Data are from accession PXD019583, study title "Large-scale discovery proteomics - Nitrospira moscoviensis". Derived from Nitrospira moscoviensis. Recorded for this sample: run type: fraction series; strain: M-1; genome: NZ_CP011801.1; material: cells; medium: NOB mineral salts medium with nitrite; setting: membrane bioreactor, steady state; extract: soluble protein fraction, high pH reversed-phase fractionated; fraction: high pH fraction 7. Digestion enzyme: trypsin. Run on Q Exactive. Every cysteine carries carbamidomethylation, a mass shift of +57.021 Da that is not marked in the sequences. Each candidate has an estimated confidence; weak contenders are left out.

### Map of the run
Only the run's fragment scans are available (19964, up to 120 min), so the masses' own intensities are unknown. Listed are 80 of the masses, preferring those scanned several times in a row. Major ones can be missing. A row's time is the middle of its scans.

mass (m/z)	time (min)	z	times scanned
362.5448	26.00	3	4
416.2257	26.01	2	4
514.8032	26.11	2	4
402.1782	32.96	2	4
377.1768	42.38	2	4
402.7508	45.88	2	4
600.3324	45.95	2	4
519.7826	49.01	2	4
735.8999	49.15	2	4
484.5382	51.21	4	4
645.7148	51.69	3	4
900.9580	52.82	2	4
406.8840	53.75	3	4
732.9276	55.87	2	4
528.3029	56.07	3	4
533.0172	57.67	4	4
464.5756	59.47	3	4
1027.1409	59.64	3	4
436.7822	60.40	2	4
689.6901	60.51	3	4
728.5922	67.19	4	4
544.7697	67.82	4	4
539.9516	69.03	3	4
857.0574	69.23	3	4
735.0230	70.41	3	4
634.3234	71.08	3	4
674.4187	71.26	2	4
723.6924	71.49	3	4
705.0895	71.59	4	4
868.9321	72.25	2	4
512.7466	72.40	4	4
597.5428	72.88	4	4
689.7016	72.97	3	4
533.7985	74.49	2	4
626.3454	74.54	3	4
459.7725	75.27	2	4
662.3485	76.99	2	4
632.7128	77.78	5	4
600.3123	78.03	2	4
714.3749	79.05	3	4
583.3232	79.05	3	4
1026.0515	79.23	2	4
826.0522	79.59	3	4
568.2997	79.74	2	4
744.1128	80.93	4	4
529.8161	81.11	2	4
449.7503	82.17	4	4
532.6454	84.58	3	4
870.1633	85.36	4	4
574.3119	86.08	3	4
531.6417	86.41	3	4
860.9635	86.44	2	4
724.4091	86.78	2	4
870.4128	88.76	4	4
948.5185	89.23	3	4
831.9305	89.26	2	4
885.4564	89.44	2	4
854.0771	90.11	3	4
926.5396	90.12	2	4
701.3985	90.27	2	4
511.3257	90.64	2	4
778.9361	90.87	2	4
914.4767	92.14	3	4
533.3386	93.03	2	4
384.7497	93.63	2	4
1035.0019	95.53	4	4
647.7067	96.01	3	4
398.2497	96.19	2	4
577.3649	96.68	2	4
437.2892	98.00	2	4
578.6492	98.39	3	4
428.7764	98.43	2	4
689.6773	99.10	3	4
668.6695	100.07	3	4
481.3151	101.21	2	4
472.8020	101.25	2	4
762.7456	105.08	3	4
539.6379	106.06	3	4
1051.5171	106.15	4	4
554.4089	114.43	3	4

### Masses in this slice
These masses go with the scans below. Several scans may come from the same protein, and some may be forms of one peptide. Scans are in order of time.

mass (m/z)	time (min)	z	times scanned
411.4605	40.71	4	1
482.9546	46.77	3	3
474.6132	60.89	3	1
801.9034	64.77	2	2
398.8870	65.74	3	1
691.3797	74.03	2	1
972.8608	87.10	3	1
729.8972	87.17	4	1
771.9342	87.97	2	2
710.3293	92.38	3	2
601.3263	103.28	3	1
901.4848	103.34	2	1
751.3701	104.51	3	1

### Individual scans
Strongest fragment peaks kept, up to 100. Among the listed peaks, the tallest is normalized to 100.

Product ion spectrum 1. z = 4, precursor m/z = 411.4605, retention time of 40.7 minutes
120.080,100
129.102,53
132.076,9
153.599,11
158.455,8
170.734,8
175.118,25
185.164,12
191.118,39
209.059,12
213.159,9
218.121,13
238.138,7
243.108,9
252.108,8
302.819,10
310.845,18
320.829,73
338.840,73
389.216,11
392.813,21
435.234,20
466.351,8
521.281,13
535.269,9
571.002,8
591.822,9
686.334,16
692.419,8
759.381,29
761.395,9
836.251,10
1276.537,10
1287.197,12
Candidate sequences: {"AFNQLVFHNHPYR": "90%"}
Fragment annotation:
175.118,y(1) +R
435.234,y(3) +PY
218.121,y(3)^2+
686.334,y(5) +NH
535.269,y(8)^2+ +VFH
191.118,a(2)
120.080,immonium F

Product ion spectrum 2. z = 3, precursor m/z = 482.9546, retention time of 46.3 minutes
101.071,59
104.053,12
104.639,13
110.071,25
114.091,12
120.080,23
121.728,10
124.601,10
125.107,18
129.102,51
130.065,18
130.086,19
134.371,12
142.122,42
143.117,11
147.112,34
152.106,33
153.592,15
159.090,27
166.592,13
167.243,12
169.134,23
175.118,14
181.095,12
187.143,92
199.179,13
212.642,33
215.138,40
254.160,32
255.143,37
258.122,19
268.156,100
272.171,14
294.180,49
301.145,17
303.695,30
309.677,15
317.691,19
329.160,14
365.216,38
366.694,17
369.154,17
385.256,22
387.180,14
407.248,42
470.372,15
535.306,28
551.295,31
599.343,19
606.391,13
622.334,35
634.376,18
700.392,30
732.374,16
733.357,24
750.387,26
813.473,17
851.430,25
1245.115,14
Candidate sequences: {"RLHQVLTDVLPR": "99%"}
Fragment annotation:
175.118,y(1) +R
272.171,y(2) +P
385.256,y(3) +L
599.343,y(5) +DV
700.392,y(6) +T
813.473,y(7) +L
407.248,b(3) +RLH
535.306,b(4) +Q
268.156,b(4)^2+
634.376,b(5) +V
317.691,b(5)^2+
254.160,y(2)-H2O
255.143,y(2)-NH3
101.071,immonium Q
110.071,immonium H

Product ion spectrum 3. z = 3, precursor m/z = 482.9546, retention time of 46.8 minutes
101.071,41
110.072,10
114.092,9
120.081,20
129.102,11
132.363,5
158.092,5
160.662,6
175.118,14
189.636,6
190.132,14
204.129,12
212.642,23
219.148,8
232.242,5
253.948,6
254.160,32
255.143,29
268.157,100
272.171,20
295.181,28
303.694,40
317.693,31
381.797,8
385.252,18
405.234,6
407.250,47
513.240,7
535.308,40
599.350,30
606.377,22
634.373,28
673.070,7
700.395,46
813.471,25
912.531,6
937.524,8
Same precursor as scan 2 and at about the same time. Shared peaks include scan 2's b(4)^2+, b(5), b(5)^2+, y(1), y(2), y(3), y(5) and y(6).
Candidate sequences: {"RLHQVLTDVLPR": "99%"}
Fragment annotation:
175.118,y(1) +R
272.171,y(2) +P
385.252,y(3) +L
599.350,y(5) +DV
700.395,y(6) +T
407.250,b(3) +RLH
204.129,b(3)^2+
535.308,b(4) +Q
268.157,b(4)^2+
634.373,b(5) +V
317.693,b(5)^2+
158.092,y(1)-NH3
254.160,y(2)-H2O
255.143,y(2)-NH3
606.377,a(5)
101.071,immonium Q
110.072,immonium H

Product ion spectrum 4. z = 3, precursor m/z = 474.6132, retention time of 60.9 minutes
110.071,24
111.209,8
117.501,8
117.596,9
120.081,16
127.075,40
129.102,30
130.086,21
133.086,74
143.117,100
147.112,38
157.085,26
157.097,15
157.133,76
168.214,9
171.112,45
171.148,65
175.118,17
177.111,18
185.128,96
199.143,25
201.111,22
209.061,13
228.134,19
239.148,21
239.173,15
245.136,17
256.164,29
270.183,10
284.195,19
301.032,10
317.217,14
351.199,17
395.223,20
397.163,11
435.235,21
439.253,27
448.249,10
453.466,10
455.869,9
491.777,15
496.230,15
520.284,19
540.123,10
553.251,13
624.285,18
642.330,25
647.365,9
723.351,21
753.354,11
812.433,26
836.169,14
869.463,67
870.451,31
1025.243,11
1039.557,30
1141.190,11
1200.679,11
Candidate sequences: {"LAVVGLGGLGHMAVK": "99%"}
Fragment annotation:
147.112,y(1) +K
317.217,y(3) +AV
642.330,y(6) +GHM
812.433,y(8) +GL
869.463,y(9) +G
435.235,y(9)^2+
491.777,y(10)^2+ +L
1039.557,y(11) +G
520.284,y(11)^2+
185.128,b(2) +LA
284.195,b(3) +V
129.102,y(1)-H2O
130.086,y(1)-NH3
157.133,a(2)
228.134,int. GLG
256.164,int. VVG
397.163,int. GHMA
110.071,immonium H

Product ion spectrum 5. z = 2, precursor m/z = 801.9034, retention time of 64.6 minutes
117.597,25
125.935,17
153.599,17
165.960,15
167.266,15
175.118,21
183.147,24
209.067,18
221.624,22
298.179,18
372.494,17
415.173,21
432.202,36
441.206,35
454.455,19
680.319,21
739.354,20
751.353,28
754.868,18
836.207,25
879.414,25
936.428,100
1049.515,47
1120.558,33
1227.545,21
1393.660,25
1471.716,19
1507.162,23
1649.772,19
Candidate sequences: {"LPSANALGQAFTPCR": "99%"}
Fragment annotation:
175.118,y(1) +R
432.202,y(3) +PC
680.319,y(5) +FT
751.353,y(6) +A
879.414,y(7) +Q
936.428,y(8) +G
1049.515,y(9) +L
1120.558,y(10) +A
298.179,b(3) +LPS
415.173,y(3)-NH3
1471.716,y(14)-H2O
183.147,a(2)
441.206,int. PSANA

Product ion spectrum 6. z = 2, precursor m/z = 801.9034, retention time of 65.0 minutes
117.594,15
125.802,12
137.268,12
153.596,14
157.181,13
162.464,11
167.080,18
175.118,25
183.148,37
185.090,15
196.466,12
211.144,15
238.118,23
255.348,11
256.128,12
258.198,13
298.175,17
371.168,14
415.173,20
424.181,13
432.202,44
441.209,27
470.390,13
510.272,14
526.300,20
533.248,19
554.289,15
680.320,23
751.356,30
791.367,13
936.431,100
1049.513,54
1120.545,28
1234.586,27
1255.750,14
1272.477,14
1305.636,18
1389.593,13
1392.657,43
The same precursor as scan 5 and at about the same time. Shared peaks include that scan's b(3), y(1), y(3), y(5), y(6), y(8), y(9) and y(10).
Candidate sequences: {"LPSANALGQAFTPCR": "99%"}
Fragment annotation:
175.118,y(1) +R
432.202,y(3) +PC
533.248,y(4) +T
680.320,y(5) +F
751.356,y(6) +A
936.431,y(8) +GQ
1049.513,y(9) +L
1120.545,y(10) +A
1234.586,y(11) +N
1305.636,y(12) +A
1392.657,y(13) +S
211.144,b(2) +LP
298.175,b(3) +S
554.289,b(6) +ANA
415.173,y(3)-NH3
183.148,a(2)
526.300,a(6)
167.080,int. PS-H2O
185.090,int. PS
238.118,int. PSA-H2O
256.128,int. PSA
441.209,int. PSANA

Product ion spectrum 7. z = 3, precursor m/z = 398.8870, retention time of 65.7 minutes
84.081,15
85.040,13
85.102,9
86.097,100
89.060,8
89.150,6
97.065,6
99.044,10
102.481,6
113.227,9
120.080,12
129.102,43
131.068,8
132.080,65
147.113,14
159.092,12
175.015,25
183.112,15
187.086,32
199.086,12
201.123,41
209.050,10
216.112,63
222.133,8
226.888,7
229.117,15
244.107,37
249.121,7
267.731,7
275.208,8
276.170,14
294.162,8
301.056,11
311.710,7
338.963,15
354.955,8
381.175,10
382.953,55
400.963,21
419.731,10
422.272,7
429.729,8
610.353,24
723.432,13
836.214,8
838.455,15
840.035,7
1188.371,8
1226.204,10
Candidate sequences: {"GWLDLSTFKK": "99%"}
Fragment annotation:
147.113,y(1) +K
275.208,y(2) +K
422.272,y(3) +F
610.353,y(5) +ST
723.432,y(6) +L
838.455,y(7) +D
419.731,y(7)^2+
244.107,b(2) +GW
129.102,y(1)-H2O
216.112,a(2)
84.081,immonium K-NH3
86.097,immonium L/I
120.080,immonium F
159.092,immonium W

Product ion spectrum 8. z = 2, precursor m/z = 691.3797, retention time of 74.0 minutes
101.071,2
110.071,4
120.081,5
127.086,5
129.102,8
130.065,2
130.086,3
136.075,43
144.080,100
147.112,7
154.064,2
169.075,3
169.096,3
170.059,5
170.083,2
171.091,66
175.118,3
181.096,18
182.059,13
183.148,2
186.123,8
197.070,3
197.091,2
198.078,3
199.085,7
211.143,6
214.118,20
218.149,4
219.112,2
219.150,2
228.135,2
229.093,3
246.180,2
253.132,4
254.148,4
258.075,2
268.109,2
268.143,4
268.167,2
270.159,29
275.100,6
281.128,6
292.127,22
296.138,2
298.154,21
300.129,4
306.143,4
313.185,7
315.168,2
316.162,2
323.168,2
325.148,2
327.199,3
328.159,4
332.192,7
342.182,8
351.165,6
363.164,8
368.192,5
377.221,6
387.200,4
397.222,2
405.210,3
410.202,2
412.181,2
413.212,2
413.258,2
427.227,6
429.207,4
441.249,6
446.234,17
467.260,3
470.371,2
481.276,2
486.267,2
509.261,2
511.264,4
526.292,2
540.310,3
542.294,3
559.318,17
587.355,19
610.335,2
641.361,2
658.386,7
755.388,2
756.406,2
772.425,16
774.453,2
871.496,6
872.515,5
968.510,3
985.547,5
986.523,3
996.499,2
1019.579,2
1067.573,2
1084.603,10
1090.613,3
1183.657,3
Candidate sequences: {"YQAFVSVPIMVK": "99%"}
Fragment annotation:
147.112,y(1) +K
246.180,y(2) +V
377.221,y(3) +M
587.355,y(5) +PI
872.515,y(8) +VSV
1019.579,y(9) +F
1090.613,y(10) +A
292.127,b(2) +YQ
363.164,b(3) +A
129.102,y(1)-H2O
130.086,y(1)-NH3
275.100,b(2)-NH3
101.071,immonium Q
120.081,immonium F
136.075,immonium Y

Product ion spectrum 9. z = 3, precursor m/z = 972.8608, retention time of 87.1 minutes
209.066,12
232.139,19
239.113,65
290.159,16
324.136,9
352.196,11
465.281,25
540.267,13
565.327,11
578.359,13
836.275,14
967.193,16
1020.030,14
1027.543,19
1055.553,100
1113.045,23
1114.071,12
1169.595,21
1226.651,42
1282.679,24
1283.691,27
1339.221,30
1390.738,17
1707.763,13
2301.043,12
Candidate sequences: {"HTLLIIDAPIRGWETTAPQQLSLEGR at M+1": "90%"}
Fragment annotation:
232.139,y(2) +GR
1027.543,y(9)
1020.030,y(18)^2+
1055.553,y(19)^2+ +A
1113.045,y(20)^2+ +D
1169.595,y(21)^2+ +I
1282.679,y(23)^2+ +LI
1339.221,y(24)^2+ +L
239.113,b(2) +HT
352.196,b(3) +L
465.281,b(4) +L
578.359,b(5) +I

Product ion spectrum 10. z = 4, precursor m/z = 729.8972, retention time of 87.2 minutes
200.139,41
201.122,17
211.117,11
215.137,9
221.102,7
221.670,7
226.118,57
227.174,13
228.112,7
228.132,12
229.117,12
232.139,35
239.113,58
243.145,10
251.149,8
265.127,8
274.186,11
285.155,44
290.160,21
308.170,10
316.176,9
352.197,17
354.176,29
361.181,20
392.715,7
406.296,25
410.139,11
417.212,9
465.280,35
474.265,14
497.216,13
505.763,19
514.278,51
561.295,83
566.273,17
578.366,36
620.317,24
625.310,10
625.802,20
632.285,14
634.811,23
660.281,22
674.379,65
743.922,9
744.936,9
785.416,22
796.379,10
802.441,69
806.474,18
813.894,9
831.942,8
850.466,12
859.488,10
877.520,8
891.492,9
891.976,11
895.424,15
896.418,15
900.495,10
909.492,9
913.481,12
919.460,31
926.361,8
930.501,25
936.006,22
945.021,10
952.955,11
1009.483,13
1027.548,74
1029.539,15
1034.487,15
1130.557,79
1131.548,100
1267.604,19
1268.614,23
Candidate sequences: {"HTLLIIDAPIRGWETTAPQQLSLEGR at M+1": "99%"}
Fragment annotation:
232.139,y(2) +GR
361.181,y(3) +E
474.265,y(4) +L
561.295,y(5) +S
674.379,y(6) +L
802.441,y(7) +Q
930.501,y(8) +Q
1027.548,y(9) +P
514.278,y(9)^2+
239.113,b(2) +HT
352.197,b(3) +L
465.280,b(4) +L
578.366,b(5) +I
806.474,b(7) +ID
877.520,b(8) +A
743.922,b(13)^2+
909.492,b(16)^2+ +ETT
945.021,b(17)^2+ +A
785.416,y(7)-NH3
392.715,y(7)-H2O^2+
913.481,y(8)-NH3
505.763,y(9)-NH3^2+
221.102,b(2)-H2O
859.488,b(8)-H2O
850.466,b(15)-NH3^2+
900.495,b(16)-H2O^2+
936.006,b(17)-H2O^2+
211.117,a(2)
201.122,int. LS
215.137,int. TL
226.118,int. PQ
227.174,int. LL
229.117,int. ID
354.176,int. PQQ

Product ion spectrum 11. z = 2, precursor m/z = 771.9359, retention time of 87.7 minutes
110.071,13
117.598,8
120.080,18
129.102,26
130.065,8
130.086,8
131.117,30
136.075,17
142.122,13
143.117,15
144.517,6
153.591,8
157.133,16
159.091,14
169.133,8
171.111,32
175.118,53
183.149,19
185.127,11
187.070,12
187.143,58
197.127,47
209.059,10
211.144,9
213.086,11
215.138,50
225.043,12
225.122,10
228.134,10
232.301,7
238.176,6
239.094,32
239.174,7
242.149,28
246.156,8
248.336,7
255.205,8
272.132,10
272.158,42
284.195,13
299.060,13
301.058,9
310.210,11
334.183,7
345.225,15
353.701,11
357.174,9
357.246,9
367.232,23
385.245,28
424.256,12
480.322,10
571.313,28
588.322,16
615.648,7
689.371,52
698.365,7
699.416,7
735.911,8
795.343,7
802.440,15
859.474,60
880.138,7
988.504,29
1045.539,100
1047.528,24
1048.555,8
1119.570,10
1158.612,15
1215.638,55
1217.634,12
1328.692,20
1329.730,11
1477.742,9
Candidate sequences: {"ITIGLGEGITGWVAR": "99%"}
Fragment annotation:
175.118,y(1) +R
246.156,y(2) +A
345.225,y(3) +V
588.322,y(5) +GW
689.371,y(6) +T
859.474,y(8) +GI
988.504,y(9) +E
1045.539,y(10) +G
1158.612,y(11) +L
1215.638,y(12) +G
215.138,b(2) +IT
385.245,b(4) +IG
197.127,b(2)-H2O
310.210,b(3)-H2O
367.232,b(4)-H2O
480.322,b(5)-H2O
187.143,a(2)
357.246,a(4)
143.117,int. IG-CO
171.111,int. IG
187.070,int. GE
228.134,int. GLG
272.158,int. TIG
284.195,int. IGL
357.174,int. GLGE
159.091,immonium W

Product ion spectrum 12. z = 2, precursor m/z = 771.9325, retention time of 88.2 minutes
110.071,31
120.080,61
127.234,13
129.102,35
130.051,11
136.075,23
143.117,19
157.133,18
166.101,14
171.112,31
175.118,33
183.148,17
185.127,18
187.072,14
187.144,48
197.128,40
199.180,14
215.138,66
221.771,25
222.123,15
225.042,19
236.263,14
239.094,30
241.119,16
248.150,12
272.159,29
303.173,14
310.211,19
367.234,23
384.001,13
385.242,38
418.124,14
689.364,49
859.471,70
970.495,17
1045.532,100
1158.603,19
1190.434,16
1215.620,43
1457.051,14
Same precursor as scan 11 and at about the same time. The peaks in common include scan 11's b(2), b(4), y(1), y(6), y(8), y(10), y(11) and y(12).
Candidate sequences: {"ITIGLGEGITGWVAR": "90%"}
Fragment annotation:
175.118,y(1) +R
689.364,y(6)
859.471,y(8) +GI
1045.532,y(10) +GE
1158.603,y(11) +L
1215.620,y(12) +G
215.138,b(2) +IT
385.242,b(4) +IG
970.495,y(9)-H2O
197.128,b(2)-H2O
310.211,b(3)-H2O
367.234,b(4)-H2O
187.144,a(2)
143.117,int. IG-CO
171.112,int. IG
187.072,int. GE
272.159,int. TIG

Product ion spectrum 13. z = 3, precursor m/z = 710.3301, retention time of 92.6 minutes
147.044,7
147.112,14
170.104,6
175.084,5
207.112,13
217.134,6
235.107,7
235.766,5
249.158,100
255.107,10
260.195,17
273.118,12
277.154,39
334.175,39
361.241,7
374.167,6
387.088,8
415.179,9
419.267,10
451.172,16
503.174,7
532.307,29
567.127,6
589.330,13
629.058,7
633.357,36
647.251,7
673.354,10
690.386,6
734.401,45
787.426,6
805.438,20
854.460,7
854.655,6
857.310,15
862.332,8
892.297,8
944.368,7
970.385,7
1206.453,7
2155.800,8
Candidate sequences: unassigned

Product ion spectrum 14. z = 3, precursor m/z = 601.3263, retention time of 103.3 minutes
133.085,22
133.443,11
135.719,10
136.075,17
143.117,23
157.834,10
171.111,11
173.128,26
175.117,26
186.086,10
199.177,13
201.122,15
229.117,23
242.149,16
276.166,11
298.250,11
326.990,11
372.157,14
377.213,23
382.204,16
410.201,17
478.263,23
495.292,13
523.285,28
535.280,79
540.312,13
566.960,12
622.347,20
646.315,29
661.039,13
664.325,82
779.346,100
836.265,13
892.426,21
Candidate sequences: {"AGLANLVASLLDEGTTTR": "99%"}
Fragment annotation:
175.117,y(1) +R
276.166,y(2) +T
377.213,y(3) +T
478.263,y(4) +T
535.280,y(5) +G
664.325,y(6) +E
779.346,y(7) +D
892.426,y(8) +L
242.149,b(3) +AGL
540.312,b(6) +ANL
646.315,y(6)-H2O
410.201,b(5)-NH3
523.285,b(6)-NH3
622.347,b(7)-NH3
143.117,int. GL-CO
171.111,int. GL
173.128,int. SL-CO
186.086,int. AN
201.122,int. SL
229.117,int. LD

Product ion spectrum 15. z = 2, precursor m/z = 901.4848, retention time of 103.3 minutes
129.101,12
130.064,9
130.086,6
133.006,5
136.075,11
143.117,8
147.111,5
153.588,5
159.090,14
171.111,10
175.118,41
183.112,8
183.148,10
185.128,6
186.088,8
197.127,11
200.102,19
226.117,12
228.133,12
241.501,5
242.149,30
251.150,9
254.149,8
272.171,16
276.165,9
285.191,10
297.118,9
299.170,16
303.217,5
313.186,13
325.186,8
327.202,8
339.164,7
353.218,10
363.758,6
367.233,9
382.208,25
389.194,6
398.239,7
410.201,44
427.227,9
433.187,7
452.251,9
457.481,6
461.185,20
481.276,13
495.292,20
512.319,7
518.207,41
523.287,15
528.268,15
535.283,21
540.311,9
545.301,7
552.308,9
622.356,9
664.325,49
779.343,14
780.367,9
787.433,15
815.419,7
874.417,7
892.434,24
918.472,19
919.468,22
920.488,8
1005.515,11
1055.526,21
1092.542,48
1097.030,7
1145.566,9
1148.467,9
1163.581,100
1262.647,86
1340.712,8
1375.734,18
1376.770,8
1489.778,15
Same neutral mass as scan 14, in a different charge state and at about the same time. Shared peaks include that scan's b(3), b(6), y(1), y(2), y(5), y(6), y(7) and y(8).
Candidate sequences: {"AGLANLVASLLDEGTTTR": "99%"}
Fragment annotation:
175.118,y(1) +R
276.165,y(2) +T
535.283,y(5) +GTT
664.325,y(6) +E
779.343,y(7) +D
892.434,y(8) +L
1005.515,y(9) +L
1092.542,y(10) +S
1163.581,y(11) +A
1262.647,y(12) +V
1375.734,y(13) +L
1489.778,y(14) +N
242.149,b(3) +AGL
313.186,b(4) +A
427.227,b(5) +N
540.311,b(6) +L
874.417,y(8)-H2O
1145.566,y(11)-H2O
410.201,b(5)-NH3
523.287,b(6)-NH3
622.356,b(7)-NH3
285.191,a(4)
512.319,a(6)
143.117,int. GL-CO
171.111,int. GL
185.128,int. LA
186.088,int. AN
228.133,int. NL
299.170,int. LAN
327.202,int. NLV
398.239,int. ANLV

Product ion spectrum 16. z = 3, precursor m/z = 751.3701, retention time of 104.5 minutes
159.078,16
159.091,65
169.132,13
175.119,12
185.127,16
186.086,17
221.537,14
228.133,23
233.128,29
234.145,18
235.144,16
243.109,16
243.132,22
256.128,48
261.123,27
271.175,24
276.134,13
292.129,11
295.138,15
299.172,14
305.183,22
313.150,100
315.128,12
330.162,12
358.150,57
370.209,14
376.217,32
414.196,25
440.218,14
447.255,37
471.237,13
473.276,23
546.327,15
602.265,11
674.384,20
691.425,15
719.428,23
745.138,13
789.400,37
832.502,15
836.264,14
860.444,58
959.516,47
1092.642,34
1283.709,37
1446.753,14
Candidate sequences: {"NGWLMASELGAYVADQVAAASK": "99%"}
Fragment annotation:
234.145,y(2) +SK
305.183,y(3) +A
376.217,y(4) +A
447.255,y(5) +A
546.327,y(6) +V
674.384,y(7) +Q
789.400,y(8) +D
860.444,y(9) +A
959.516,y(10) +V
358.150,b(3) +NGW
471.237,b(4) +L
602.265,b(5) +M
330.162,a(3)
292.129,int. GAY
299.172,int. QVA
315.128,int. ADQ
370.209,int. QVAA
414.196,int. VADQ
159.091,immonium W

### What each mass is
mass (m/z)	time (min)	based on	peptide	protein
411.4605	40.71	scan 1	AFNQLVFHNHPYR	Putative Zn-dependent peptidase, M16 family (A0A0K2GIW3)
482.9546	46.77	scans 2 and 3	RLHQVLTDVLPR	Peptidase C14 caspase domain-containing protein (A0A0K2GFF4)
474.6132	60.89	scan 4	LAVVGLGGLGHMAVK	adhC
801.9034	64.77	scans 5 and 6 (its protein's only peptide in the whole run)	LPSANALGQAFTPCR	Outer membrane lipoprotein BamD-like domain-containing protein (A0A0K2G847) (rests on one peptide)
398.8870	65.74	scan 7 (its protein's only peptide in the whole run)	GWLDLSTFKK	Uncharacterized protein (A0A0K2GB22) (rests on one peptide)
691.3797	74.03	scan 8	YQAFVSVPIMVK	ANTAR domain-containing protein (A0A0K2GAP7)
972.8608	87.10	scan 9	HTLLIIDAPIRGWETTAPQQLSLEGR at M+1	Peptidase C14 caspase domain-containing protein (A0A0K2GFF4)
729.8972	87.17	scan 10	HTLLIIDAPIRGWETTAPQQLSLEGR at M+1	Peptidase C14 caspase domain-containing protein (A0A0K2GFF4)
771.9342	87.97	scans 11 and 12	ITIGLGEGITGWVAR	ANTAR domain-containing protein (A0A0K2GAP7)
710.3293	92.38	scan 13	unassigned	-
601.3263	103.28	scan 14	AGLANLVASLLDEGTTTR	Putative Zn-dependent peptidase, M16 family (A0A0K2GIW3)
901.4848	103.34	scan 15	AGLANLVASLLDEGTTTR	Putative Zn-dependent peptidase, M16 family (A0A0K2GIW3)
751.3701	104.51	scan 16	NGWLMASELGAYVADQVAAASK	Peptidase C14 caspase domain-containing protein (A0A0K2GFF4)

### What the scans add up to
- Scans 1, 14 and 15: 2 peptides of Putative Zn-dependent peptidase, M16 family (NITMOv2_4177, A0A0K2GIW3). These scans cover residues 86-103 and 185-197 of its 461 residues.
- Scans 2, 3, 9, 10 and 16: 3 peptides of Peptidase C14 caspase domain-containing protein (NITMOv2_3180, A0A0K2GFF4). These scans cover residues 92-103, 163-188 and 238-259 of its 457 residues.
- Scans 8, 11 and 12: 2 peptides of ANTAR domain-containing protein (NITMOv2_1249, A0A0K2GAP7). These scans cover residues 86-100 and 128-139 of its 420 residues.